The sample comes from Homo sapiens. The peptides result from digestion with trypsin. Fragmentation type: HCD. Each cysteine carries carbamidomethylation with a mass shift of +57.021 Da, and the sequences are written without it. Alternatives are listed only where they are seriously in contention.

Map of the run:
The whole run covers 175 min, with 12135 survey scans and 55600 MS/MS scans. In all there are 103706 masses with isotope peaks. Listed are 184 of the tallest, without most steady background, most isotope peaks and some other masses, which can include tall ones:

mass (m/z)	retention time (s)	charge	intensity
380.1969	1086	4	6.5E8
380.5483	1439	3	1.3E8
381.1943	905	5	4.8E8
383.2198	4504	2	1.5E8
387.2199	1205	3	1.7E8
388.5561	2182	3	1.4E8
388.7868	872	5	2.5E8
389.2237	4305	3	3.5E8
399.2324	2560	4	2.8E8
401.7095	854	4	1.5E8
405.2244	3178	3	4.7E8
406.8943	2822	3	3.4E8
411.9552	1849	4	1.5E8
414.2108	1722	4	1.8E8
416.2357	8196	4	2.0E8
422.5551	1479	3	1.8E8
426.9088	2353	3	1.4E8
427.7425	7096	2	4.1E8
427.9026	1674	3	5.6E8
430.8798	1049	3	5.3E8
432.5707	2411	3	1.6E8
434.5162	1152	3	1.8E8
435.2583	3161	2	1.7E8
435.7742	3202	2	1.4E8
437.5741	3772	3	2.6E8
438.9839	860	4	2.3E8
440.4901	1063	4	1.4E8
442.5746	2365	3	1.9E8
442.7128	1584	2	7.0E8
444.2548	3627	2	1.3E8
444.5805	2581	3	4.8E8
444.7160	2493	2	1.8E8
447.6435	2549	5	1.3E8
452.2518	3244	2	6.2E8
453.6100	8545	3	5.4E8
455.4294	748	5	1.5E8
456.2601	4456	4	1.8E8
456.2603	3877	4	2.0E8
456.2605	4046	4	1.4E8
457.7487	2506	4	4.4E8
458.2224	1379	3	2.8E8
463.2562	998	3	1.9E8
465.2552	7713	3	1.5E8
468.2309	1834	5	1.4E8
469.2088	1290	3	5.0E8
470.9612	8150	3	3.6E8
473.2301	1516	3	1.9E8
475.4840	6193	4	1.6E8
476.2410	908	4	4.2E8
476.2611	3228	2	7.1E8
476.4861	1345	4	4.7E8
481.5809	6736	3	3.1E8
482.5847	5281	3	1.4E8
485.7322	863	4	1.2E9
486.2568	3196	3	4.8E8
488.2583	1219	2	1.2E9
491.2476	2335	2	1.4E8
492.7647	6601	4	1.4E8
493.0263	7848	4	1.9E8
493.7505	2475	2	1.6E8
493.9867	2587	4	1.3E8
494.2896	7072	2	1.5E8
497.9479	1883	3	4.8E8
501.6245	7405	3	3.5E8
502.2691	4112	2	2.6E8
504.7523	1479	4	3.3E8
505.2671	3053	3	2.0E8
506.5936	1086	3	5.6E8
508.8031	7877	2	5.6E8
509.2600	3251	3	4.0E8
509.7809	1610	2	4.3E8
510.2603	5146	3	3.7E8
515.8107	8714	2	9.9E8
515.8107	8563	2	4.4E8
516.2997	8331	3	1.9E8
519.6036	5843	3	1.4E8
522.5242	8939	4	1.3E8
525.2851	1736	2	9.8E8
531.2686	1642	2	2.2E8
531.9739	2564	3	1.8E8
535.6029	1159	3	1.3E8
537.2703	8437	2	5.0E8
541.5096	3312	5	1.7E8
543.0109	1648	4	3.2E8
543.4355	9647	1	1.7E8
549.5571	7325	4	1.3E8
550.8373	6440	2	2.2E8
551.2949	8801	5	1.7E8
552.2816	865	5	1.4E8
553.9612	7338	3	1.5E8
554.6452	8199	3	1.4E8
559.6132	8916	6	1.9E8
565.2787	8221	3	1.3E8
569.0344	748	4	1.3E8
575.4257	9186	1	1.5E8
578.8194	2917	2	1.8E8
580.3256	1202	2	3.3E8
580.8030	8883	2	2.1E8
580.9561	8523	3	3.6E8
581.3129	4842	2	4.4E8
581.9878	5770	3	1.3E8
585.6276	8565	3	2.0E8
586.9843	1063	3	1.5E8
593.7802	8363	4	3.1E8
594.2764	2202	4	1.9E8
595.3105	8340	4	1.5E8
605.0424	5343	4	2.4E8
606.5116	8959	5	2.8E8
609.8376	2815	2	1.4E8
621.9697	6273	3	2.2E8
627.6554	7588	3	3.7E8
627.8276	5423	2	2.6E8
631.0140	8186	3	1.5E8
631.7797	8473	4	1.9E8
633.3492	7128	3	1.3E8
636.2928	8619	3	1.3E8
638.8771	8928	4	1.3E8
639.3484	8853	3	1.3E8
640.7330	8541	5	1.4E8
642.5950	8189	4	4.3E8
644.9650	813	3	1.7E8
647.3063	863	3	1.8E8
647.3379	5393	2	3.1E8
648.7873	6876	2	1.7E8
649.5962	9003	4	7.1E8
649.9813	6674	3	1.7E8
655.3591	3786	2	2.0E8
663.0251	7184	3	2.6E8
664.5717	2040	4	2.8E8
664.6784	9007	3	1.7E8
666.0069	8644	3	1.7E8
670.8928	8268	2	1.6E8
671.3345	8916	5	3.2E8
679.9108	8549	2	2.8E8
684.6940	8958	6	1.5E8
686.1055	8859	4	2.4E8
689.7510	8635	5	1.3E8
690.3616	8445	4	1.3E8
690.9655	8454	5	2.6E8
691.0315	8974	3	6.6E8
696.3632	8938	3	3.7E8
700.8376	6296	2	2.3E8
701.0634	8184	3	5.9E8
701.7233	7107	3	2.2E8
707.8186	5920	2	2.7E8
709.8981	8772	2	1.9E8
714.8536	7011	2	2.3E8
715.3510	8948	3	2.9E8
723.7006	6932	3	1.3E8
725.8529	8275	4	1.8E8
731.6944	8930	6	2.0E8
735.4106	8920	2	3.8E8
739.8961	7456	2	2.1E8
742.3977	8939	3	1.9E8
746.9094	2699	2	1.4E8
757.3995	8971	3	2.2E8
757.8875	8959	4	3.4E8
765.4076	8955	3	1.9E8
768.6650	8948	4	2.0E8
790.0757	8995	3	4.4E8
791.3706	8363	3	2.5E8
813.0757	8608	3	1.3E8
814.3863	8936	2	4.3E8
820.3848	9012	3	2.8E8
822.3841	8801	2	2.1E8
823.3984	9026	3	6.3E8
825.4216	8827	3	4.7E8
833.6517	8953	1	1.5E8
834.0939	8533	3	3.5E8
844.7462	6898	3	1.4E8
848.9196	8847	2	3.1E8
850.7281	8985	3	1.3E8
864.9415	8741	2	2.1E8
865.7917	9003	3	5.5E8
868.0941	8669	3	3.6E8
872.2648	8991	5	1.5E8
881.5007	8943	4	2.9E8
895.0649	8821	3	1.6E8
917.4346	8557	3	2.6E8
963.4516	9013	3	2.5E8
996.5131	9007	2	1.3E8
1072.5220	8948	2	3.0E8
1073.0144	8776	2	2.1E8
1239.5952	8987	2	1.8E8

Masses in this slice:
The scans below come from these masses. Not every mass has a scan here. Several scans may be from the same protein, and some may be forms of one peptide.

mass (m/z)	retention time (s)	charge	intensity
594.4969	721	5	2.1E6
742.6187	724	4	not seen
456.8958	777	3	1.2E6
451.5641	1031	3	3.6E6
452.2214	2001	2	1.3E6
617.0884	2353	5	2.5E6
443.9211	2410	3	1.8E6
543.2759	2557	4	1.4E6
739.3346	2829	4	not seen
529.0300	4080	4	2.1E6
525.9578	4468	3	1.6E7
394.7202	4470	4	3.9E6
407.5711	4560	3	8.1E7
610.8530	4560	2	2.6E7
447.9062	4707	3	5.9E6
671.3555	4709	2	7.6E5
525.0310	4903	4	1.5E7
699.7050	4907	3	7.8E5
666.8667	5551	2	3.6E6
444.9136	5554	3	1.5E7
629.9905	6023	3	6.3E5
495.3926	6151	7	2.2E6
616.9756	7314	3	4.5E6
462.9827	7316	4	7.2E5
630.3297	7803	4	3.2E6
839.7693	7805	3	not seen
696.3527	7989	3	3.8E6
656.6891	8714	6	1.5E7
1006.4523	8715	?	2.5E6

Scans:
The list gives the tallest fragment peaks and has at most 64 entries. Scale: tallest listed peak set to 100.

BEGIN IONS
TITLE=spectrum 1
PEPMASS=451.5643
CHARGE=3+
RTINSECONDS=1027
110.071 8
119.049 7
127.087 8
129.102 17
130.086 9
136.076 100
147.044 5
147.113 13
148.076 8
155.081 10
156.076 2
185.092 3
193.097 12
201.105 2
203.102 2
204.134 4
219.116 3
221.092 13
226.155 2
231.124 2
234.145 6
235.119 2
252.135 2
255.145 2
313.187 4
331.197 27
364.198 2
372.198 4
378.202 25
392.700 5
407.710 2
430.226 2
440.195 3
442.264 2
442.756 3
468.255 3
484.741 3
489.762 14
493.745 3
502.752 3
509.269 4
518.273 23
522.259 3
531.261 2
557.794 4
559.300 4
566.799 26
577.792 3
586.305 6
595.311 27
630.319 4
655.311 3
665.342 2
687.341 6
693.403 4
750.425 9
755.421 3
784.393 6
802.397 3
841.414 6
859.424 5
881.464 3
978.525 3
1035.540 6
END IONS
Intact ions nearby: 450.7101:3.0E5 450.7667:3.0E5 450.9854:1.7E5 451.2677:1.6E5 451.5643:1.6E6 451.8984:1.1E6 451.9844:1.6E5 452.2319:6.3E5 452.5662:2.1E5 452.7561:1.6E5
Annotation: y1 +K 147.113 | y2 +S 234.145 | y3 +P 331.197 | y4 +H 468.255 | y6 +PK 693.403 | y7 +G 750.425 | y8 +M 881.464 | y9 +P 978.525 | y9^2+ 489.762 | y10 +G 1035.540 | y10^2+ 518.273 | y11^2+ +P 566.799 | y11^3+ 378.202 | y12^2+ +G 595.311 | b2 +YG 221.092 | y1-H2O 129.102 | y1-NH3 130.086 | y3-H2O 313.187 | y10-H2O^2+ 509.269 | y11-H2O^2+ 557.794 | y12-H2O^2+ 586.305 | a2 193.097 | int. GP-CO 127.087 | int. GP 155.081 | int. PS 185.092 | int. PK 226.155 | int. HP 235.119 | int. PGP 252.135 | int. PGPMG 440.195 | H immonium 110.071 | Y immonium 136.076
Suggested sequence: YGPGPMGPKHPSK
Estimated probability: 99%
Source protein: Protein bassoon (BSN, Q9UPA5)

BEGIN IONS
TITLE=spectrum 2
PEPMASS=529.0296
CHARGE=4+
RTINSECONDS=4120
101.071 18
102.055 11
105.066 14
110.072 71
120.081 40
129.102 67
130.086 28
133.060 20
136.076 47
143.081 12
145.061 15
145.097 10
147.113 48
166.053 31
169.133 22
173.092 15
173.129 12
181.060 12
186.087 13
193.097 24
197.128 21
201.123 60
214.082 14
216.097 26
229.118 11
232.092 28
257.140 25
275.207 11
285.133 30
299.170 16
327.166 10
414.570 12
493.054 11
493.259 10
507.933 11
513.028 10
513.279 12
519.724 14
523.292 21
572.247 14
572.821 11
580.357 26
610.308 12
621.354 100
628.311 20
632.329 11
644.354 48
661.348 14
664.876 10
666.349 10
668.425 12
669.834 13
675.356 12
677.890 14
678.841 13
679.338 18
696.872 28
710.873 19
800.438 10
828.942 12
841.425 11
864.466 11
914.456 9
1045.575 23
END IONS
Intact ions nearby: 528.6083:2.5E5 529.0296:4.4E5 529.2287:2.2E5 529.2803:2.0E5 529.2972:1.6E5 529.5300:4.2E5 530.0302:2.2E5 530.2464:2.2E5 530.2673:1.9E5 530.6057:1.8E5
Annotation: y1 +K 147.113 | y5 644.354 | y14^2+ 828.942 | y15^2+ +A 864.466 | b2 +HF 285.133 | b5 +TAD 572.247 | b11^2+ 628.311 | b12^2+ +T 678.841 | y1-H2O 129.102 | y1-NH3 130.086 | y5-CH4SO 580.357 | b12-H2O^2+ 669.834 | a2 257.140 | p-CH4SO^4+ 513.028 | Q immonium 101.071 | H immonium 110.072 | F immonium 120.081 | p-CH4SO^4+ M+1 513.279 | b12^2+ M+1 679.338
Suggested sequence: HFTADSALRQQTLPRPM[+15.9949]K
Estimated probability: 90%
Source protein: Protein bassoon (BSN, Q9UPA5)

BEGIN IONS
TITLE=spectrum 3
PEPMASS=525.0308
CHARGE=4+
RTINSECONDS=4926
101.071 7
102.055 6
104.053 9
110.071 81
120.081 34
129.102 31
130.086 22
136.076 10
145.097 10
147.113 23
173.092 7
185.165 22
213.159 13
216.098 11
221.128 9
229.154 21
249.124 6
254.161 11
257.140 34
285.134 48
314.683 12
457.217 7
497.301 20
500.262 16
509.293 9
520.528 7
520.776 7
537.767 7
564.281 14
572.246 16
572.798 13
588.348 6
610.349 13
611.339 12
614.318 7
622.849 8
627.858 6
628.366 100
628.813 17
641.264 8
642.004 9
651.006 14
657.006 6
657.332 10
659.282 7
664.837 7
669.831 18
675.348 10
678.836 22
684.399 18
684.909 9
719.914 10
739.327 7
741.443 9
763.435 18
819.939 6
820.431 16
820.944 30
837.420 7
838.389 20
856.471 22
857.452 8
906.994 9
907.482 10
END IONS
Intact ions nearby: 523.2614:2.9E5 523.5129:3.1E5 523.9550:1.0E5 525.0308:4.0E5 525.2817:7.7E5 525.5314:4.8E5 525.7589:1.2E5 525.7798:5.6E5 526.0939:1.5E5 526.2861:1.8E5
Relative to scan 2, this peptide measures about 16.00 Da lighter. The peaks in common include scan 2's b2, b5, b12^2+ and y1. Shifted by that mass, divided by the ion's charge: scan 2's y5 to 628.366, y14^2+ to 820.944, y15^2+ to 856.471.
Annotation: y1 +K 147.113 | y5 628.366 | y5^2+ 314.683 | y6 +L 741.443 | y10^2+ 627.858 | y11^2+ +L 684.399 | y12^2+ +A 719.914 | y13^2+ +S 763.435 | y13^3+ 509.293 | y14^2+ +D 820.944 | y15^2+ +A 856.471 | y16^2+ +T 906.994 | b2 +HF 285.134 | b4 +TA 457.217 | b5 +D 572.246 | b6 +S 659.282 | b10^2+ 564.281 | b12^2+ +QT 678.836 | b17^3+ 651.006 | y1-H2O 129.102 | y1-NH3 130.086 | y5-NH3 611.339 | b6-H2O 641.264 | b12-H2O^2+ 669.831 | a2 257.140 | p-H2O^4+ 520.528 | p-NH3^4+ 520.776 | int. TA-CO 145.097 | int. TA 173.092 | int. FT-CO 221.128 | int. FT 249.124 | int. PR 254.161 | Q immonium 101.071 | M immonium 104.053 | H immonium 110.071 | F immonium 120.081
Suggested sequence: HFTADSALRQQTLPRPMK
Estimated probability: 99%
Source protein: Protein bassoon (BSN, Q9UPA5)

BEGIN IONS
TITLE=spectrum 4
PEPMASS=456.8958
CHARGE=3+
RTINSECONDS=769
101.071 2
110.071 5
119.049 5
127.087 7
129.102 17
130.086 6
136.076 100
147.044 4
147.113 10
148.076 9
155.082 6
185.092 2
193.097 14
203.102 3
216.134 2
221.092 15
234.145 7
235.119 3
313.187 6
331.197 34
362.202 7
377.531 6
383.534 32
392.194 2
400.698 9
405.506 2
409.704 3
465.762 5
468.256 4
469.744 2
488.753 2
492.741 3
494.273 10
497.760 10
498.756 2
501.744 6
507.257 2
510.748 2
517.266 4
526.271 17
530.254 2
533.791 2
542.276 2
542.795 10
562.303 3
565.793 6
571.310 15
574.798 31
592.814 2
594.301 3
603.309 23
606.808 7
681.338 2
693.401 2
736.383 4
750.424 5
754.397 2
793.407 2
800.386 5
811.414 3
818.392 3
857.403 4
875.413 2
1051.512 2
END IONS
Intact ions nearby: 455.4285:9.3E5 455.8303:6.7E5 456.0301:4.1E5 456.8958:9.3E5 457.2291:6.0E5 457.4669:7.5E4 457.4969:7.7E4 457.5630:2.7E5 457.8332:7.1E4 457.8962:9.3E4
Relative to scan 1, this peptide measures about 15.99 Da heavier. The peaks in common include that scan's b2, y1, y2, y3, y4, y6 and y7. Shifted by that mass, divided by the ion's charge: that scan's y9^2+ to 497.760, y10^2+ to 526.271, y11^2+ to 574.798, y11^3+ to 383.534, y12^2+ to 603.309.
Annotation: y1 +K 147.113 | y2 +S 234.145 | y3 +P 331.197 | y4 +H 468.256 | y6 +PK 693.401 | y7 +G 750.424 | y9^2+ +PM[+15.9949] 497.760 | y10^2+ +G 526.271 | y11^2+ +P 574.798 | y11^3+ 383.534 | y12^2+ +G 603.309 | b2 +YG 221.092 | y1-H2O 129.102 | y1-NH3 130.086 | y2-H2O 216.134 | y3-H2O 313.187 | y9-CH4SO^2+ 465.762 | y9-H2O^2+ 488.753 | y10-CH4SO^2+ 494.273 | y10-H2O^2+ 517.266 | y11-CH4SO^2+ 542.795 | y11-H2O^2+ 565.793 | y12-CH4SO^2+ 571.310 | y12-H2O^2+ 594.301 | a2 193.097 | int. GP-CO 127.087 | int. GP 155.082 | int. PS 185.092 | int. HP 235.119 | H immonium 110.071 | Y immonium 136.076
Suggested sequence: YGPGPM[+15.9949]GPKHPSK
Estimated probability: 99%
Source protein: Protein bassoon (BSN, Q9UPA5)

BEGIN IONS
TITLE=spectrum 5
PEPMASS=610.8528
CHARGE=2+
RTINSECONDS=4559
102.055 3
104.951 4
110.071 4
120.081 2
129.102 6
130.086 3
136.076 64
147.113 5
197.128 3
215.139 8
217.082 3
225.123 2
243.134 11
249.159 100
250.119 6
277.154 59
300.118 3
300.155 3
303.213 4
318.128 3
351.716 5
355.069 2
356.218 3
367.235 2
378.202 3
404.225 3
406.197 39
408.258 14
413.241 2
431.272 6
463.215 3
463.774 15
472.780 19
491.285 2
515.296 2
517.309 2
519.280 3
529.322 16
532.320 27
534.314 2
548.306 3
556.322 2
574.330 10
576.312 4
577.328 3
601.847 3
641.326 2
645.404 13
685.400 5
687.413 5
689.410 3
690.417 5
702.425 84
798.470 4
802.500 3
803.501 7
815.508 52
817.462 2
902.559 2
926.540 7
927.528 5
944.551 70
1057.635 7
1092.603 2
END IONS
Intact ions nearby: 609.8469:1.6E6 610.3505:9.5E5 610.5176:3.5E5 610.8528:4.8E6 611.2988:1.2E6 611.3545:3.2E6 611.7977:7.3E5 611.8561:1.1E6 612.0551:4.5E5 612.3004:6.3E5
Annotation: y1 +K 147.113 | y2 +R 303.213 | y3 +Q 431.272 | y4 +T 532.320 | y5 +I 645.404 | y6 +G 702.425 | y6^2+ 351.716 | y7 +L 815.508 | y7^2+ 408.258 | y8 +E 944.551 | y8^2+ 472.780 | y9 +L 1057.635 | y9^2+ 529.322 | b2 +YL 277.154 | b3 +E 406.197 | b4 +L 519.280 | y1-H2O 129.102 | y1-NH3 130.086 | y4-NH3 515.296 | y6-NH3 685.400 | y8-H2O 926.540 | y8-NH3 927.528 | y8-H2O^2+ 463.774 | a2 249.159 | a3 378.202 | a4 491.285 | p-H2O^2+ 601.847 | int. IT-H2O 197.128 | int. IT 215.139 | int. LE-H2O 225.123 | int. LE 243.134 | int. ELG 300.155 | int. LEL 356.218 | int. LELG 413.241 | E immonium 102.055 | Y immonium 136.076
Suggested sequence: YLELGITQRK
Estimated probability: 99%
Source protein: Protein bassoon (BSN, Q9UPA5)

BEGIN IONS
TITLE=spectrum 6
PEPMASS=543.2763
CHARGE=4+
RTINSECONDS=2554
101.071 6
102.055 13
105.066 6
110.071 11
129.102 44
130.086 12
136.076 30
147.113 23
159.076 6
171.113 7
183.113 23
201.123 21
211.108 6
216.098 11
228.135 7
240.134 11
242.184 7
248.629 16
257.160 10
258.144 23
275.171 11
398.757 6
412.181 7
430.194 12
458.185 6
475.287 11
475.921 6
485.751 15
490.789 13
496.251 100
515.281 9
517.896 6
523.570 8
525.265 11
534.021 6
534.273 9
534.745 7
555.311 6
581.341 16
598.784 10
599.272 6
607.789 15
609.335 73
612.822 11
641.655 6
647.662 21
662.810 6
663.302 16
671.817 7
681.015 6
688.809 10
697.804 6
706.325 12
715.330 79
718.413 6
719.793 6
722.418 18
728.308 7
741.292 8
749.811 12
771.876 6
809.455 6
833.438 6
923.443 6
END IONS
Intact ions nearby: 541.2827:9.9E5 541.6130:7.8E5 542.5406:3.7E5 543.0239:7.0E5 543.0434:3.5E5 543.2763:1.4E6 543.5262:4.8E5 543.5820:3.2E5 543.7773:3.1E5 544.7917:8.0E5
Annotation: y1 +K 147.113 | y2 +Q 275.171 | y4 +TV 475.287 | y6 +KD 718.413 | y7 +D 833.438 | y8^2+ +H 485.751 | y10^2+ +ED 607.789 | y11^2+ +Q 671.817 | y12^2+ +S 715.330 | y13^2+ +L 771.876 | y16^3+ +ERL 647.662 | y1-H2O 129.102 | y1-NH3 130.086 | y2-H2O 257.160 | y2-NH3 258.144 | y9-NH3^2+ 534.745 | y10-H2O^2+ 598.784 | y10-NH3^2+ 599.272 | y11-H2O^2+ 662.810 | y11-NH3^2+ 663.302 | y12-H2O^2+ 706.325 | b2-H2O 211.108 | b4-H2O 496.251 | b4-H2O^2+ 248.629 | b5-H2O 609.335 | b6-H2O 722.418 | b7-H2O 809.455 | b9-NH3^2+ 534.273 | a1 102.055 | a2 201.123 | int. SQ 216.098 | int. VQ 228.135 | Q immonium 101.071 | H immonium 110.071
Suggested sequence: EVERLLSQEDHDKDTVQK via the M+1 peak
Estimated probability: 99%
Source protein: Ankyrin repeat domain-containing protein 27 (ANKRD27, Q96NW4)

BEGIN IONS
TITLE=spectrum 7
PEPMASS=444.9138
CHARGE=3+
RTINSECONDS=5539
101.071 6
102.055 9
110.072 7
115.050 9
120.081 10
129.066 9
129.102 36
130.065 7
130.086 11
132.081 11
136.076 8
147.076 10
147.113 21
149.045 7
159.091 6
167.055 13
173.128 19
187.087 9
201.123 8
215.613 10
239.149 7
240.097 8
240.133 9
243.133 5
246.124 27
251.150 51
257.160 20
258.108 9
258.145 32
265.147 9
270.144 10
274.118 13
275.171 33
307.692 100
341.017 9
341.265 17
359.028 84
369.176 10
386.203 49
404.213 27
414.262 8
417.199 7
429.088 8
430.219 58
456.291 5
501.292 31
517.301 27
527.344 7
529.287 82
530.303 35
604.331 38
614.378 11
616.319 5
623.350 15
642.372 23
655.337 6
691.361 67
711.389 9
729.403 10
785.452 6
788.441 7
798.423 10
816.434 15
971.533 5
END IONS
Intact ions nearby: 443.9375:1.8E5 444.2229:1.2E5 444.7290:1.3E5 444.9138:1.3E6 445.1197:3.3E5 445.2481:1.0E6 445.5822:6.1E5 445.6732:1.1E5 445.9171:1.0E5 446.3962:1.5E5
Annotation: y1 +K 147.113 | y2 +Q 275.171 | y3 +E 404.213 | y4 +I 517.301 | y5 +S 604.331 | y6 +S 691.361 | y10^2+ 623.350 | b2 +SW 274.118 | b3 +R 430.219 | b3^2+ 215.613 | b4 +V 529.287 | b4^2+ 265.147 | b5 +I 642.372 | b6 +S 729.403 | b7 +S 816.434 | y1-H2O 129.102 | y1-NH3 130.086 | y2-H2O 257.160 | y2-NH3 258.145 | y3-H2O 386.203 | b6-H2O 711.389 | b7-H2O 798.423 | a2 246.124 | a4 501.292 | a5 614.378 | a7 788.441 | int. IS-CO 173.128 | int. IS 201.123 | int. EQ-H2O 240.097 | int. IE 243.133 | int. EQ 258.108 | int. SSIE 417.199 | int. RVIS 456.291 | Q immonium 101.071 | E immonium 102.055 | W immonium 159.091
Suggested sequence: SWRVISSIEQK
Estimated probability: 99%
Source protein: 14-3-3 protein eta (YWHAH, Q04917) (or a close relative)

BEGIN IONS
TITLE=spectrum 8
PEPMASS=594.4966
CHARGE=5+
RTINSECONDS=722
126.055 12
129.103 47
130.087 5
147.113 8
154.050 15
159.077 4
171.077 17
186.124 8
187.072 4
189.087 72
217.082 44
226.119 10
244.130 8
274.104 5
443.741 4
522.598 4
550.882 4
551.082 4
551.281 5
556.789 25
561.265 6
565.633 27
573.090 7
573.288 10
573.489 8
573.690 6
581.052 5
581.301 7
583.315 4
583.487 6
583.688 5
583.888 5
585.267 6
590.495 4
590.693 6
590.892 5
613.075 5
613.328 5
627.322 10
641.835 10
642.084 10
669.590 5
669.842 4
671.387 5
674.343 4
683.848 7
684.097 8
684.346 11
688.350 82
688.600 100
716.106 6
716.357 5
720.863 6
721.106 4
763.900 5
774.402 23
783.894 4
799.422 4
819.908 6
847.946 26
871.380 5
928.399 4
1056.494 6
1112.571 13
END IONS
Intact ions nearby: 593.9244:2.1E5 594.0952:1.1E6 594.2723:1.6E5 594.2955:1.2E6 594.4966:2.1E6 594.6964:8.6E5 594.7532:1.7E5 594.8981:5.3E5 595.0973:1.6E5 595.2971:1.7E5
Annotation: y1 +K 147.113 | y6 671.387 | y8^2+ +SQ 443.741 | y10 +PE 1112.571 | y10^2+ 556.789 | y14^2+ 763.900 | y15^2+ +A 799.422 | y16^2+ +P 847.946 | y16^3+ 565.633 | y22^3+ 774.402 | y26^5+ 550.882 | b2 +SE 217.082 | b3 +G 274.104 | b8 871.380 | y1-H2O 129.103 | y1-NH3 130.087 | a2 189.087 | p-H2O^5+ 590.495 | p-NH3^5+ 590.693 | y26^5+ M+1 551.082 | y26^5+ M+2 551.281 | p-NH3^5+ M+1 590.892
Suggested sequence: SEGEDKPQSEGKPASQAKPESQPRAAEK via the M+2 peak
Estimated probability: 90%
Source protein: Transcription elongation factor A protein-like 5 (TCEAL5, Q5H9L2)

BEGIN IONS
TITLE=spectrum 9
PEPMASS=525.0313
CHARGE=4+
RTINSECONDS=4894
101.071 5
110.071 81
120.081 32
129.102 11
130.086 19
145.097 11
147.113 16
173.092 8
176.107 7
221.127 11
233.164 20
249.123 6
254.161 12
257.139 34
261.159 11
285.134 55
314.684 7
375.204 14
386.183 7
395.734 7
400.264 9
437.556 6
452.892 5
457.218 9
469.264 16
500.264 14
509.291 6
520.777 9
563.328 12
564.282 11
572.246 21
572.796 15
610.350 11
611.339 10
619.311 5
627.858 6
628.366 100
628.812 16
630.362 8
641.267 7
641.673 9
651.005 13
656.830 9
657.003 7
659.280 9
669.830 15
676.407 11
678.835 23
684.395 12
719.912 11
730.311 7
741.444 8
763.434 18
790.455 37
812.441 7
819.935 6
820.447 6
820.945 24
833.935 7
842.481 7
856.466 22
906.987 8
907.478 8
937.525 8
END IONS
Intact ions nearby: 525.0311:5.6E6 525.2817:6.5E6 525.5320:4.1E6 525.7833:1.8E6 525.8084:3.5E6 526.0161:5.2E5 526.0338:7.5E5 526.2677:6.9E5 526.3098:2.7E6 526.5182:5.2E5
The same precursor as scan 3. Shared peaks include that scan's y10^2+, y11^2+, y12^2+, y13^2+, y13^3+, y14^2+, y15^2+ and y16^2+.
Annotation: y1 +K 147.113 | y3 +PM 375.204 | y5 +PR 628.366 | y5^2+ 314.684 | y6 +L 741.444 | y7 +T 842.481 | y10^2+ +RQQ 627.858 | y11^2+ +L 684.395 | y12^2+ +A 719.912 | y13^2+ +S 763.434 | y13^3+ 509.291 | y14^2+ +D 820.945 | y15^2+ +A 856.466 | y16^2+ +T 906.987 | b2 +HF 285.134 | b3 +T 386.183 | b4 +A 457.218 | b5 +D 572.246 | b6 +S 659.280 | b7 +A 730.311 | b10^2+ +LRQ 564.282 | b12^2+ +QT 678.835 | b12^3+ 452.892 | b17^3+ 651.005 | y1-H2O 129.102 | y1-NH3 130.086 | y5-NH3 611.339 | y14-NH3^2+ 812.441 | b6-H2O 641.267 | b11-H2O^2+ 619.311 | b12-H2O^2+ 669.830 | a2 257.139 | p-NH3^4+ 520.777 | int. TA-CO 145.097 | int. TA 173.092 | int. FT-CO 221.127 | int. FT 249.123 | int. PR 254.161 | Q immonium 101.071 | H immonium 110.071 | F immonium 120.081
Suggested sequence: HFTADSALRQQTLPRPMK
Estimated probability: 99%
Source protein: Protein bassoon (BSN, Q9UPA5)

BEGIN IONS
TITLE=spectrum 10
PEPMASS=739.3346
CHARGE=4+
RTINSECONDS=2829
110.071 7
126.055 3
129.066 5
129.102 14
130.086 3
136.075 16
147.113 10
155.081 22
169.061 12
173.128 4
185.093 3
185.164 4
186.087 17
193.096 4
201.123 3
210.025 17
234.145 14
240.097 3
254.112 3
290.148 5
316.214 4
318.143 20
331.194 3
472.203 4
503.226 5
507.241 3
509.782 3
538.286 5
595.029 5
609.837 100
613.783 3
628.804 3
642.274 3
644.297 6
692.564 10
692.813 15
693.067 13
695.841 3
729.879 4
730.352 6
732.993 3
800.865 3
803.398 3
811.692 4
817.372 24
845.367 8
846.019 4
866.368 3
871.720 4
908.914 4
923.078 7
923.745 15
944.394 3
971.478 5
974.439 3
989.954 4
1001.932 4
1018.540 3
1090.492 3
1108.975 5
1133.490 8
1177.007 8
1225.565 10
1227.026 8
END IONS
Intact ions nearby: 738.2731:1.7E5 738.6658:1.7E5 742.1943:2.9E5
Annotation: y1 +K 147.113 | y2 +S 234.145 | y5 +ASD 507.241 | y6 +H 644.297 | y15^2+ 800.865 | y18^2+ +YSQ 989.954 | y21^2+ +SAE 1133.490 | y22^2+ +S 1177.007 | y23^2+ +P 1225.565 | y23^3+ 817.372 | y24^3+ +Y 871.720 | y26^3+ +PG 923.078 | y26^4+ 692.564 | b2 +GQ 186.087 | b5 +PGY 503.226 | b9 845.367 | b10 +E 974.439 | y1-H2O 129.102 | y1-NH3 130.086 | b2-NH3 169.061 | int. PGY 318.143 | int. PSSAE 472.203 | H immonium 110.071 | Y immonium 136.075 | y26^4+ M+1 692.813 | y26^4+ M+2 693.067
Suggested sequence: GQPGYPSSAEYSQPSRASSAYHHASDSK via the M+2 peak
Estimated probability: 90%
Source protein: Protein bassoon (BSN, Q9UPA5)

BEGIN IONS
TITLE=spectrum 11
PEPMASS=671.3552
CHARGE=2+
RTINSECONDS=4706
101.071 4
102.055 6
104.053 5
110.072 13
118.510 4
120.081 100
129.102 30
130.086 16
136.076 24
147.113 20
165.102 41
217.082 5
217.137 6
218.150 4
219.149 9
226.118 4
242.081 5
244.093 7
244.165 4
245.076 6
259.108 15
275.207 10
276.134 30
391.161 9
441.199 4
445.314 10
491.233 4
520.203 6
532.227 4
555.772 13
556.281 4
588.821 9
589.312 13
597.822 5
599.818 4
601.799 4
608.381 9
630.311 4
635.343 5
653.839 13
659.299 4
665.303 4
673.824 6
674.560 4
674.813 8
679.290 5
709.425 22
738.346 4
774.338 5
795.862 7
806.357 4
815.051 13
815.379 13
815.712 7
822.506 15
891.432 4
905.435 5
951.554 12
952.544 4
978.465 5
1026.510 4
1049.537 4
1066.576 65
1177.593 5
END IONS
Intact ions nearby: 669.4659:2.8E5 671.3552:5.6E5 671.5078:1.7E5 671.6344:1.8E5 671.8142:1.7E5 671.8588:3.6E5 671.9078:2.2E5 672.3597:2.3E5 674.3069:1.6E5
Annotation: y1 +K 147.113 | y2 +K 275.207 | y4 +GL 445.314 | y5 +Y 608.381 | y6 +T 709.425 | y7 +I 822.506 | y8 +E 951.554 | y9 +D 1066.576 | y10^2+ +Q 597.822 | b2 +FQ 276.134 | b3 +D 391.161 | b4 +E 520.203 | y1-H2O 129.102 | y1-NH3 130.086 | y10-H2O^2+ 588.821 | y10-NH3^2+ 589.312 | b2-NH3 259.108 | b10-H2O 1177.593 | int. DE-CO 217.082 | int. QD 244.093 | int. DE 245.076 | Q immonium 101.071 | E immonium 102.055 | F immonium 120.081 | Y immonium 136.076
Suggested sequence: FQDEITYGLKK
Estimated probability: 99%
Source protein: Protein bassoon (BSN, Q9UPA5)

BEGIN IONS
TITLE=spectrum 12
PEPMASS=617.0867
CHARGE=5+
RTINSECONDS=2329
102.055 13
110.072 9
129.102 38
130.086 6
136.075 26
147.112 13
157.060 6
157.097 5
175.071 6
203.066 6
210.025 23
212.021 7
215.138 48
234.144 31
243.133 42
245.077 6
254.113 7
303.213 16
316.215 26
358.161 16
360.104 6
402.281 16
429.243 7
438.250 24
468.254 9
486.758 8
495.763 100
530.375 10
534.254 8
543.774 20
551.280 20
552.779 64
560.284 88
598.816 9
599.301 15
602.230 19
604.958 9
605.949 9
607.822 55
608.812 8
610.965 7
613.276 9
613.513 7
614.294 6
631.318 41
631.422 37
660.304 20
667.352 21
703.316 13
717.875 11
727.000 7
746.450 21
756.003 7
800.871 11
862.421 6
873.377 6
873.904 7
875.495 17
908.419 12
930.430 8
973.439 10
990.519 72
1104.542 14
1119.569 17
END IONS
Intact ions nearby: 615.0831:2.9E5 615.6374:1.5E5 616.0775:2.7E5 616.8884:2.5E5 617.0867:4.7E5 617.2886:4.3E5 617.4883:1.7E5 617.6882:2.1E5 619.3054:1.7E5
Annotation: y1 +K 147.112 | y2 +S 234.144 | y15^2+ 800.871 | y15^3+ 534.254 | y17^2+ +SQ 908.419 | y17^3+ 605.949 | y19^3+ +EY 703.316 | y20^3+ +A 727.000 | y21^3+ +S 756.003 | b5 468.254 | b6 +Y 631.318 | y1-H2O 129.102 | y1-NH3 130.086 | b6-NH3 614.294 | E immonium 102.055 | H immonium 110.072 | Y immonium 136.075
Suggested sequence: KGQPGYPSSAEYSQPSRASSAYHHASDSK via the M+1 peak
Estimated probability: 90%
Source protein: Protein bassoon (BSN, Q9UPA5)

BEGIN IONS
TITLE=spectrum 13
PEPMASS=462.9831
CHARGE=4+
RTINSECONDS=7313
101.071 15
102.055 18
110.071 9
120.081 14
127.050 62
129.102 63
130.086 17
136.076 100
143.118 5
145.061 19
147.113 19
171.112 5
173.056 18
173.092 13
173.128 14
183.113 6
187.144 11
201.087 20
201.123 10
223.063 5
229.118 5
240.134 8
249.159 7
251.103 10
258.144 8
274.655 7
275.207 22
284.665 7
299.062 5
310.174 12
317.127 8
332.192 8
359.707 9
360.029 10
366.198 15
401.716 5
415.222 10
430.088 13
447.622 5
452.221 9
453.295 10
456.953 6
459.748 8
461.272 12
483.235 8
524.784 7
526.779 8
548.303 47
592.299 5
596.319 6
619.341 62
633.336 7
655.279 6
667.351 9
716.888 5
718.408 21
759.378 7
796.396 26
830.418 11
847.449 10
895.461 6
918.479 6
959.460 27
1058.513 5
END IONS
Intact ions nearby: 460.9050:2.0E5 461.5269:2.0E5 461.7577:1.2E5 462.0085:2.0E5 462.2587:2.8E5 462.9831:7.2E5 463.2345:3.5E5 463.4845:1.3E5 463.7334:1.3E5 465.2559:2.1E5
Annotation: y1 +K 147.113 | y2 +K 275.207 | y4 +GE 461.272 | y5 +S 548.303 | y5^2+ 274.655 | y6 +A 619.341 | y6^2+ 310.174 | y7 +V 718.408 | y7^2+ 359.707 | y8 +E 847.449 | y9^2+ +A 459.748 | b2 +GD 173.056 | b5 +YYR 655.279 | y1-H2O 129.102 | y1-NH3 130.086 | y8-NH3 830.418 | y8-H2O^2+ 415.222 | a2 145.061 | int. VA-CO 143.118 | int. VA 171.112 | int. AE-CO 173.092 | int. AE 201.087 | int. EV-CO 201.123 | int. EV 229.118 | int. EK-H2O 240.134 | int. EK 258.144 | int. YYR 483.235 | int. YRYL 596.319 | E immonium 102.055 | Y immonium 136.076
Suggested sequence: GDYYRYLAEVASGEKK
Estimated probability: 99%
Source protein: 14-3-3 protein eta (YWHAH, Q04917)

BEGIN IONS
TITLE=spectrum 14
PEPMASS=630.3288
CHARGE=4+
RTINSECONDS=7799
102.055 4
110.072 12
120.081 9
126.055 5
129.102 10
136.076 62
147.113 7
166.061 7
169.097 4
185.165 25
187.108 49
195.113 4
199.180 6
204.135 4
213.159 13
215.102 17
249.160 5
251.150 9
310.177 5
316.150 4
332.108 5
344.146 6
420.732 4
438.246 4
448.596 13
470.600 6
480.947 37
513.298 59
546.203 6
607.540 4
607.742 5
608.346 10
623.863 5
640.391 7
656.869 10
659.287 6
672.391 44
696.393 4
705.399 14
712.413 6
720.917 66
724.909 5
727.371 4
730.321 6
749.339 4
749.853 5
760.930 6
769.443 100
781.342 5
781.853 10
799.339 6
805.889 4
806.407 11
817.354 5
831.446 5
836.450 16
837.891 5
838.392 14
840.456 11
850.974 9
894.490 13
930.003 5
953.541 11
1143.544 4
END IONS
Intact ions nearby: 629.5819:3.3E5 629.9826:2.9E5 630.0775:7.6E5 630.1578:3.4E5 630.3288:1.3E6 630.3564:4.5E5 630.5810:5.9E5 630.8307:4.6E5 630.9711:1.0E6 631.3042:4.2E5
Annotation: y1 +K 147.113 | y12^2+ 623.863 | y13^2+ +P 672.391 | y13^3+ 448.596 | y14^2+ +P 720.917 | y14^3+ 480.947 | y15^2+ +P 769.443 | y15^3+ 513.298 | y16^2+ +Y 850.974 | y17^2+ +S 894.490 | y18^2+ +A 930.003 | b2 +DV 215.102 | b3 +E 344.146 | b5 +SD 546.203 | b6 +L 659.287 | b7 +A 730.321 | b8 +S 817.354 | y1-H2O 129.102 | y15-NH3^2+ 760.930 | b8-H2O 799.339 | a2 187.108 | a3 316.150 | int. PA 169.097 | int. LV-CO 185.165 | int. PP 195.113 | int. LV 213.159 | int. ESD 332.108 | E immonium 102.055 | Y immonium 136.076
Suggested sequence: DVESDLASYPPPAVSSSLVSRGRK via the M+1 peak
Estimated probability: 99%
Source protein: Protein bassoon (BSN, Q9UPA5)

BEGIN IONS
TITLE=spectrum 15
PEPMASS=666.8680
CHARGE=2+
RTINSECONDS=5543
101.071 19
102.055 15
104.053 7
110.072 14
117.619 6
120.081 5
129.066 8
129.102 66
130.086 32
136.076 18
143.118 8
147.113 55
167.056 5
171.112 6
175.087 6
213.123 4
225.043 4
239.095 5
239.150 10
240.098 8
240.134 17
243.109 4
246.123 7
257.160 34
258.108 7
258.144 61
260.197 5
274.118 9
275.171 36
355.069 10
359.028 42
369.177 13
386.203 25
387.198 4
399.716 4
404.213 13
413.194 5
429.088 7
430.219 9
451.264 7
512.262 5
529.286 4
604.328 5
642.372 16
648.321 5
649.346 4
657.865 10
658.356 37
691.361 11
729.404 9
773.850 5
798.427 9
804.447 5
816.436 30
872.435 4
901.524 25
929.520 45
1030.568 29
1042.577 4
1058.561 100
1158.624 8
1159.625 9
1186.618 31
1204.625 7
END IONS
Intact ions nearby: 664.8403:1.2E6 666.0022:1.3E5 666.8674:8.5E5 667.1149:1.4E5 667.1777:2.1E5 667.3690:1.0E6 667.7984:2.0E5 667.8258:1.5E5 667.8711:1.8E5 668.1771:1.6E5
The same neutral mass as scan 7, in a different charge state and at about the same time. Shared peaks include that scan's b5, b6, b7, y1, y2, y3, y5 and y6.
Annotation: y1 +K 147.113 | y2 +Q 275.171 | y3 +E 404.213 | y5 +SI 604.328 | y6 +S 691.361 | y7 +I 804.447 | b2 +SW 274.118 | b3 +R 430.219 | b4 +V 529.286 | b5 +I 642.372 | b6 +S 729.404 | b7 +S 816.436 | b8 +I 929.520 | b9 +E 1058.561 | b10 +Q 1186.618 | y1-H2O 129.102 | y1-NH3 130.086 | y2-H2O 257.160 | y2-NH3 258.144 | y3-H2O 386.203 | b3-NH3 413.194 | b4-NH3 512.262 | b7-H2O 798.427 | b7-H2O^2+ 399.716 | a2 246.123 | a8 901.524 | a9 1030.568 | a10 1158.624 | p-H2O^2+ 657.865 | p-NH3^2+ 658.356 | int. EQ-H2O 240.098 | int. EQ 258.108 | Q immonium 101.071 | E immonium 102.055 | a10 M+1 1159.625
Suggested sequence: SWRVISSIEQK
Estimated probability: 99%
Source protein: 14-3-3 protein eta (YWHAH, Q04917) (or a close relative)

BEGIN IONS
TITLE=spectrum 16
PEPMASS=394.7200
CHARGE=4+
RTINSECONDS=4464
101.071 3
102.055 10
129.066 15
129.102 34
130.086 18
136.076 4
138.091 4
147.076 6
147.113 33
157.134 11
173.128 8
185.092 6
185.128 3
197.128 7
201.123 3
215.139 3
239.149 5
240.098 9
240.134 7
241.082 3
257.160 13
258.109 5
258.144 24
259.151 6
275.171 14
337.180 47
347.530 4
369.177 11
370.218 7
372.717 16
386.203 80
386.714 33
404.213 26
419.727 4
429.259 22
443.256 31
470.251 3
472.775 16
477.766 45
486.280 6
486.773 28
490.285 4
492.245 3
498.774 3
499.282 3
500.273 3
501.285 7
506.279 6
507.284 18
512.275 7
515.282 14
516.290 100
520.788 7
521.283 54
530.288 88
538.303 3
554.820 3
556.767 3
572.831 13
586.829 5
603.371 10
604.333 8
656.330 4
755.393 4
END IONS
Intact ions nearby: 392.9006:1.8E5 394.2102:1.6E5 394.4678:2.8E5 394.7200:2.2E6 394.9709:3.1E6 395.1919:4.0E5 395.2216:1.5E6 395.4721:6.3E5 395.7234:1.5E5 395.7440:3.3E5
Relative to scan 15, this peptide measures about 243.13 Da heavier. The peaks in common include scan 15's y1, y2, y3 and y5.
Annotation: y1 +K 147.113 | y2 +Q 275.171 | y2^2+ 138.091 | y3 +E 404.213 | y4^2+ +I 259.151 | y5 +S 604.333 | b5^2+ 337.180 | b6^2+ +V 386.714 | b6^3+ 258.144 | b7^2+ +I 443.256 | b8^2+ +S 486.773 | b9^2+ +S 530.288 | b10^2+ +I 586.829 | y1-H2O 129.102 | y1-NH3 130.086 | y2-H2O 257.160 | y3-H2O 386.203 | y4-H2O 499.282 | y4-NH3 500.273 | b5-NH3 656.330 | b6-NH3 755.393 | b8-H2O^2+ 477.766 | b9-H2O^2+ 521.283 | int. IS-CO 173.128 | int. IS 201.123 | int. EQ-H2O 240.098 | int. EQ 258.109 | Q immonium 101.071 | E immonium 102.055
Suggested sequence: RSSWRVISSIEQK
Estimated probability: 99%
Source protein: 14-3-3 protein eta (YWHAH, Q04917) (or a close relative)

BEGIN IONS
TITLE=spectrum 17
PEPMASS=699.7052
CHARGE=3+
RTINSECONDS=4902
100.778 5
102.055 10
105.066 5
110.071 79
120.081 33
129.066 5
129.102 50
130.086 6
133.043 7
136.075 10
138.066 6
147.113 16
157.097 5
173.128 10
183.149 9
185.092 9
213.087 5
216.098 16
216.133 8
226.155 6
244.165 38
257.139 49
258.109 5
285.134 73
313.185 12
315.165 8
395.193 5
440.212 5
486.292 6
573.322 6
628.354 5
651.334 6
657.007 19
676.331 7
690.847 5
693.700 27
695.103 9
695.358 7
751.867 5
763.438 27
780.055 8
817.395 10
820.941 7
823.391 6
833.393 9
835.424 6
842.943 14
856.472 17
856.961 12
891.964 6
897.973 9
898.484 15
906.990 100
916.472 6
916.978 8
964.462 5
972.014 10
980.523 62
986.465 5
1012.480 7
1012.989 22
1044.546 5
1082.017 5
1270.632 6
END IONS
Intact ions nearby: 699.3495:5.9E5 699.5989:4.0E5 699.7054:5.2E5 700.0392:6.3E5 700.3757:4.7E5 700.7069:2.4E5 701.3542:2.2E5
The same neutral mass as scan 3, at another charge and at about the same time. Shared peaks include scan 3's b2, y1, y5, y13^2+, y14^2+, y15^2+ and y16^2+.
Annotation: y1 +K 147.113 | y5 628.354 | y13^2+ 763.438 | y14^2+ +D 820.941 | y15^2+ +A 856.472 | y16^2+ +T 906.990 | y17^2+ +F 980.523 | b2 +HF 285.134 | y1-H2O 129.102 | y1-NH3 130.086 | y16-H2O^2+ 897.973 | y16-NH3^2+ 898.484 | y17-NH3^2+ 972.014 | a2 257.139 | p-H2O^3+ 693.700 | H immonium 110.071 | F immonium 120.081
Suggested sequence: HFTADSALRQQTLPRPMK
Estimated probability: 90%
Source protein: Protein bassoon (BSN, Q9UPA5)

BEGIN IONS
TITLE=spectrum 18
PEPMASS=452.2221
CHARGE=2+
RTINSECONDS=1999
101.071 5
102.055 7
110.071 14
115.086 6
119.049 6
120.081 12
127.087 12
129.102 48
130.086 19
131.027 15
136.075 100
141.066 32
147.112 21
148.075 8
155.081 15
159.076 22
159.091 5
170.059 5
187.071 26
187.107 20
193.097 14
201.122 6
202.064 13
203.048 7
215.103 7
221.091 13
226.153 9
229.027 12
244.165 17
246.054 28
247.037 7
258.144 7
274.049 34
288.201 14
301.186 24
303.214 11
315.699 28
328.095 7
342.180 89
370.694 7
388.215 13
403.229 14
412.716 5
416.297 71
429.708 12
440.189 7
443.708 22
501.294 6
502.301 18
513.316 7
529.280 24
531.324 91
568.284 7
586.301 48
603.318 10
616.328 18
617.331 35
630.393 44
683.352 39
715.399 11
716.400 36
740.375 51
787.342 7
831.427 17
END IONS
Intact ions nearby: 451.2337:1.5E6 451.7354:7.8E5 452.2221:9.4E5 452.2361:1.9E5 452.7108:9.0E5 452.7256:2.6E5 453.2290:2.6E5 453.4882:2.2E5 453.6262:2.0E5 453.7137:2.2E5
Against scan 1, the neutral mass is about 449.24 Da lighter. Recurring here: scan 1's b2 and y1. Moved by the same mass, divided by the ion's charge: scan 1's y6 to 244.165 (y2 here), y7 to 301.186 (y3 here), y9 to 529.280 (y5 here), y10 to 586.301 (y6 here), y11^2+ to 342.180 (y7^2+ here).
Annotation: y1 +K 147.112 | y2 +P 244.165 | y3 +G 301.186 | y5 +PM 529.280 | y6 +G 586.301 | y7 +P 683.352 | y7^2+ 342.180 | y8 +G 740.375 | y8^2+ 370.694 | b2 +YG 221.091 | y1-H2O 129.102 | y1-NH3 130.086 | y2-H2O 226.153 | a2 193.097 | p-NH3^2+ 443.708 | Y immonium 136.075
Suggested sequence: YGPGPMGPK
Estimated probability: 99%
Source protein: Protein bassoon (BSN, Q9UPA5)

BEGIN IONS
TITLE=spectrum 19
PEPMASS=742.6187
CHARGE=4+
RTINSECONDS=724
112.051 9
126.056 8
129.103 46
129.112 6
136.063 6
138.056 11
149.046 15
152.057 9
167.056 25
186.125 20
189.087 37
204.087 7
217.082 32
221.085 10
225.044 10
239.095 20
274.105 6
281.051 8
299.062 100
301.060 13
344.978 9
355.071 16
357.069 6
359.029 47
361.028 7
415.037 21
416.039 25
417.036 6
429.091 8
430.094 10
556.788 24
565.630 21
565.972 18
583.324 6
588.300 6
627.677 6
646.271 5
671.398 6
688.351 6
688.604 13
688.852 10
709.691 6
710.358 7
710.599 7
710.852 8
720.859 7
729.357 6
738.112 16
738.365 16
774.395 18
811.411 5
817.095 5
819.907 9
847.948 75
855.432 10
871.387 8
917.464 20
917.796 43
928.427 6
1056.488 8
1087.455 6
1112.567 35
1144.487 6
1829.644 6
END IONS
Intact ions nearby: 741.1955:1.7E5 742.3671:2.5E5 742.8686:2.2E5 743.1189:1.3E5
Annotation: y10 1112.567 | y10^2+ 556.788 | y16^2+ 847.948 | y16^3+ 565.630 | y22^3+ 774.395 | y23^3+ +K 817.095 | y24^3+ +D 855.432 | y26^3+ +GE 917.464 | y26^4+ 688.351 | b2 +SE 217.082 | b3 +G 274.105 | b6 +EDK 646.271 | b8 +PQ 871.387 | b10 +SE 1087.455 | b11 +G 1144.487 | y1-H2O 129.103 | a2 189.087 | p-NH3^4+ 738.112 | int. PASQAK 583.324 | y26^4+ M+1 688.604 | y26^4+ M+2 688.852 | p-NH3^4+ M+1 738.365 | y26^3+ M+1 917.796
Suggested sequence: SEGEDKPQSEGKPASQAKPESQPRAAEK via the M+1 peak
Estimated probability: 90%
Source protein: Transcription elongation factor A protein-like 5 (TCEAL5, Q5H9L2)

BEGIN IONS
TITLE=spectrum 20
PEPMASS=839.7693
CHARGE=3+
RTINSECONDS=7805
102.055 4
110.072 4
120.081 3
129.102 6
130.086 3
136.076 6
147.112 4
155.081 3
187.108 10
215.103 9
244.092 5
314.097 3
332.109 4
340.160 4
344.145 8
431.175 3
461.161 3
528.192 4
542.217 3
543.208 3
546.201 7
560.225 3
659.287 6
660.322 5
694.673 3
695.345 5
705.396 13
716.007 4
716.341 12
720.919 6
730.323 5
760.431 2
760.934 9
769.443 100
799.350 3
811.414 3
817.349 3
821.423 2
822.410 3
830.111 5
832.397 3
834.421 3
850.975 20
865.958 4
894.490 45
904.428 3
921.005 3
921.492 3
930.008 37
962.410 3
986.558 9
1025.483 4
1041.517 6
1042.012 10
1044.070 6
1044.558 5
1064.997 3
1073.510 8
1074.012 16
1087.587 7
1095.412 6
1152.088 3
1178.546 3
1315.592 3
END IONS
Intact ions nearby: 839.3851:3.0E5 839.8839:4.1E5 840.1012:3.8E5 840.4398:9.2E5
Annotation: y1 +K 147.112 | y14^2+ 720.919 | y15^2+ +P 769.443 | y16^2+ +Y 850.975 | y17^2+ +S 894.490 | y18^2+ +A 930.008 | y19^2+ +L 986.558 | y20^2+ +D 1044.070 | y21^2+ +S 1087.587 | y22^2+ +E 1152.088 | b2 +DV 215.103 | b3 +E 344.145 | b4 +S 431.175 | b5 +D 546.201 | b6 +L 659.287 | b7 +A 730.323 | b8 +S 817.349 | y1-H2O 129.102 | y1-NH3 130.086 | y15-H2O^2+ 760.431 | y15-NH3^2+ 760.934 | y18-H2O^2+ 921.005 | y18-NH3^2+ 921.492 | b5-H2O 528.192 | b8-H2O 799.350 | b9-H2O 962.410 | a2 187.108 | int. ESD-H2O 314.097 | int. ESD 332.109 | E immonium 102.055 | Y immonium 136.076
Suggested sequence: DVESDLASYPPPAVSSSLVSRGRK
Estimated probability: 90%
Source protein: Protein bassoon (BSN, Q9UPA5)

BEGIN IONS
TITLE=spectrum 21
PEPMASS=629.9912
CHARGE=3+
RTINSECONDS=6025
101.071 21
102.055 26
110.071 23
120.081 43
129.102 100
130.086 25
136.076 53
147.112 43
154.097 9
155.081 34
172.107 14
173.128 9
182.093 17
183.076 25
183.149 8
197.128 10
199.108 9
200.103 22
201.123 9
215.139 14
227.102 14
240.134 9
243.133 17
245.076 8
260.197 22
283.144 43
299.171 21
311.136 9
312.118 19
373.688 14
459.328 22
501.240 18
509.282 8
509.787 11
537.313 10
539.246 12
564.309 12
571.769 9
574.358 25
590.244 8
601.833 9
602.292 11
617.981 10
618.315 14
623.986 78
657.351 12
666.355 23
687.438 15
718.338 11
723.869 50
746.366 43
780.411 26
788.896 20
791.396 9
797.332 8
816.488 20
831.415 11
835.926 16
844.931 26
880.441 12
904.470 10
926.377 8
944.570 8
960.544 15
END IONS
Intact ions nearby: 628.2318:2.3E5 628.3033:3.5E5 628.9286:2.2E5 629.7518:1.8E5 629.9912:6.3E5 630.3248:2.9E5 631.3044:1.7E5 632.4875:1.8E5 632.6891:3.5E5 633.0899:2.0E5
Annotation: y1 +K 147.112 | y2 +L 260.197 | y4 +AK 459.328 | y5 +D 574.358 | y6 +I 687.438 | y7 +E 816.488 | y8 +K 944.570 | y9^2+ +E 537.313 | y10^2+ +E 601.833 | y11^2+ +E 666.355 | y12^2+ +D 723.869 | y13^2+ +L 780.411 | y14^2+ +E 844.931 | b2 +QA 200.103 | y1-H2O 129.102 | y1-NH3 130.086 | y11-H2O^2+ 657.351 | y14-H2O^2+ 835.926 | b2-H2O 182.093 | b2-NH3 183.076 | b3-H2O 311.136 | b3-NH3 312.118 | b5-H2O 539.246 | b7-H2O 797.332 | b8-H2O 926.377 | a1 101.071 | a2 172.107 | p-H2O^3+ 623.986 | int. EL-CO 215.139 | int. EL 243.133 | int. DE 245.076 | E immonium 102.055
Suggested sequence: QAELDEEEKEIDAKLK
Estimated probability: 99%
Source protein: Protein bassoon (BSN, Q9UPA5)

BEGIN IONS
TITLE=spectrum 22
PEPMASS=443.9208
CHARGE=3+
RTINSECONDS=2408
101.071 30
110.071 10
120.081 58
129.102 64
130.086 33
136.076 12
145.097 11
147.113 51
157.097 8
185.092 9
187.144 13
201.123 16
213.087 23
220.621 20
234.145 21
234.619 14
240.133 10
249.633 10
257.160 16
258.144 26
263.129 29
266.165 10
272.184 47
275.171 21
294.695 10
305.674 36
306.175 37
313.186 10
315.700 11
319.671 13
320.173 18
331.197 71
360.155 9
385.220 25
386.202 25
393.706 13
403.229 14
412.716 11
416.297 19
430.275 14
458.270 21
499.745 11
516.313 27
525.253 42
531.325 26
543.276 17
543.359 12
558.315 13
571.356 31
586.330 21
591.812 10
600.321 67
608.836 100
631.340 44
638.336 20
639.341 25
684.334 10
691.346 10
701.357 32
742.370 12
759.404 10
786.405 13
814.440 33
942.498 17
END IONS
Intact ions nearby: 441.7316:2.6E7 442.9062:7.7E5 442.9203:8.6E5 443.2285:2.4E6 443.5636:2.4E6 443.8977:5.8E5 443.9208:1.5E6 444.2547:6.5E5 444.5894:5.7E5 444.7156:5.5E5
Annotation: y1 +K 147.113 | y2 +Q 275.171 | y3 +Q 403.229 | y4 +L 516.313 | y5 +D 631.340 | y6 +Q 759.404 | y9^2+ +RSL 558.315 | y10^2+ +T 608.836 | b4 458.270 | b5 +L 571.356 | b7 +QD 814.440 | y1-H2O 129.102 | y1-NH3 130.086 | y2-H2O 257.160 | y2-NH3 258.144 | y3-H2O 385.220 | y3-NH3 386.202 | y6-NH3 742.370 | y10-NH3^2+ 600.321 | a2 187.144 | a4 430.275 | a5 543.359 | Q immonium 101.071
Suggested sequence: ITRSLQDLQQK
Estimated probability: 99%
Source protein: Ankyrin repeat domain-containing protein 27 (ANKRD27, Q96NW4)

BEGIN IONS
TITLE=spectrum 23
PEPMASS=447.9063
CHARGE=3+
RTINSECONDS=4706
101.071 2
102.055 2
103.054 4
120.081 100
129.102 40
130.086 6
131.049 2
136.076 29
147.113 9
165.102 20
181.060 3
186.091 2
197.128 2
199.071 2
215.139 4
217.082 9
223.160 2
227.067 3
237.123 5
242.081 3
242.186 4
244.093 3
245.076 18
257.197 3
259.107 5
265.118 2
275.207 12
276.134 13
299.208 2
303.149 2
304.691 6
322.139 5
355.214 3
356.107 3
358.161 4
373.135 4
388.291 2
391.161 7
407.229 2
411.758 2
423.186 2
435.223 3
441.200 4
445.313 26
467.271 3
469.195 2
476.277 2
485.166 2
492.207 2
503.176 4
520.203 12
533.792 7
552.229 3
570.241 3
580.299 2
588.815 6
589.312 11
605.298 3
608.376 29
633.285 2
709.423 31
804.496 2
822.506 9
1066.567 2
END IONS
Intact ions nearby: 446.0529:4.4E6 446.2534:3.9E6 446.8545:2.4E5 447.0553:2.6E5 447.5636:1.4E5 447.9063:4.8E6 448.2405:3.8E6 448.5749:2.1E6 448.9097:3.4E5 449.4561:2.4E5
The same neutral mass as scan 11, in a different charge state and at about the same time. Shared peaks include that scan's b4, y1, y2, y4, y5, y6, y7 and y9.
Annotation: y1 +K 147.113 | y2 +K 275.207 | y3 +L 388.291 | y4 +G 445.313 | y4^2+ 223.160 | y5 +Y 608.376 | y5^2+ 304.691 | y6 +T 709.423 | y6^2+ 355.214 | y7 +I 822.506 | y7^2+ 411.758 | y8^2+ +E 476.277 | y9 +D 1066.567 | y9^2+ 533.792 | b2 +FQ 276.134 | b3 +D 391.161 | b4 +E 520.203 | b5 +I 633.285 | y1-H2O 129.102 | y1-NH3 130.086 | y2-H2O 257.197 | y7-H2O 804.496 | y8-H2O^2+ 467.271 | y10-H2O^2+ 588.815 | y10-NH3^2+ 589.312 | b2-NH3 259.107 | b4-NH3 503.176 | a4 492.207 | int. IT-H2O 197.128 | int. IT 215.139 | int. DE-CO 217.082 | int. DE-H2O 227.067 | int. TY-CO 237.123 | int. LK 242.186 | int. QD 244.093 | int. DE 245.076 | int. TY 265.118 | int. GLK 299.208 | int. TYG 322.139 | int. DEI 358.161 | int. QDE 373.135 | int. ITYG 435.223 | Q immonium 101.071 | E immonium 102.055 | F immonium 120.081 | Y immonium 136.076
Suggested sequence: FQDEITYGLKK
Estimated probability: 99%
Source protein: Protein bassoon (BSN, Q9UPA5)

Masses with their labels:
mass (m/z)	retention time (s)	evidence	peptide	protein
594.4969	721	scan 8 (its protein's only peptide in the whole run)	SEGEDKPQSEGKPASQAKPESQPRAAEK via the M+2 peak	TCEAL5 (rests on one peptide)
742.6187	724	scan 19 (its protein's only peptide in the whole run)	SEGEDKPQSEGKPASQAKPESQPRAAEK via the M+1 peak	TCEAL5 (rests on one peptide)
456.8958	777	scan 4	YGPGPM[+15.9949]GPKHPSK	BSN
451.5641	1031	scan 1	YGPGPMGPKHPSK	BSN
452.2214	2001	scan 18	YGPGPMGPK	BSN
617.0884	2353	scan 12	KGQPGYPSSAEYSQPSRASSAYHHASDSK via the M+1 peak	BSN
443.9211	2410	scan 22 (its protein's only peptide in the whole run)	ITRSLQDLQQK	ANKRD27 (rests on one peptide)
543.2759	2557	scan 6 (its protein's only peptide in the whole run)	EVERLLSQEDHDKDTVQK via the M+1 peak	ANKRD27 (rests on one peptide)
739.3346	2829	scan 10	GQPGYPSSAEYSQPSRASSAYHHASDSK via the M+2 peak	BSN
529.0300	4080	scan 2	HFTADSALRQQTLPRPM[+15.9949]K	BSN
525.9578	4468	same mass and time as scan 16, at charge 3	RSSWRVISSIEQK	YWHAH (or a close relative)
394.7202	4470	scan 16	RSSWRVISSIEQK	YWHAH (or a close relative)
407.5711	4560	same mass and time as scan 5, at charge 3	YLELGITQRK	BSN
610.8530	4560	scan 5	YLELGITQRK	BSN
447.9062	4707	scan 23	FQDEITYGLKK	BSN
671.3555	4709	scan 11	FQDEITYGLKK	BSN
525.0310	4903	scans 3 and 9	HFTADSALRQQTLPRPMK	BSN
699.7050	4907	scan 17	HFTADSALRQQTLPRPMK	BSN
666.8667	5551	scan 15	SWRVISSIEQK	YWHAH (or a close relative)
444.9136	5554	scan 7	SWRVISSIEQK	YWHAH (or a close relative)
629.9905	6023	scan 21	QAELDEEEKEIDAKLK	BSN
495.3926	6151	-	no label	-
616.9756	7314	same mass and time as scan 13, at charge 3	GDYYRYLAEVASGEKK	YWHAH
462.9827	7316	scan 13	GDYYRYLAEVASGEKK	YWHAH
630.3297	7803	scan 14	DVESDLASYPPPAVSSSLVSRGRK via the M+1 peak	BSN
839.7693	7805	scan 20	DVESDLASYPPPAVSSSLVSRGRK	BSN
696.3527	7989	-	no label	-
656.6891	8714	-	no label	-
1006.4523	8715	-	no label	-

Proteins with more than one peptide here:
- Scans 1, 2, 3, 4, 5, 9, 10, 11, 12, 14, 17, 18, 20, 21 and 23: 9 peptides of Protein bassoon (BSN, Q9UPA5). These scans cover residues 2827-2844, 2962-2987, 3334-3346, 3380-3414 and 3694-3722 of its 3926 residues.
- Scans 6 and 22: 2 peptides of Ankyrin repeat domain-containing protein 27 (ANKRD27, Q96NW4). These scans cover residues 242-252 and 412-429 of its 1050 residues.
- Scans 7, 13, 15 and 16: 3 peptides of 14-3-3 protein eta (YWHAH, Q04917). These scans cover residues 57-69 and 128-143 of its 246 residues. 2 of the peptides could also come from a close relative.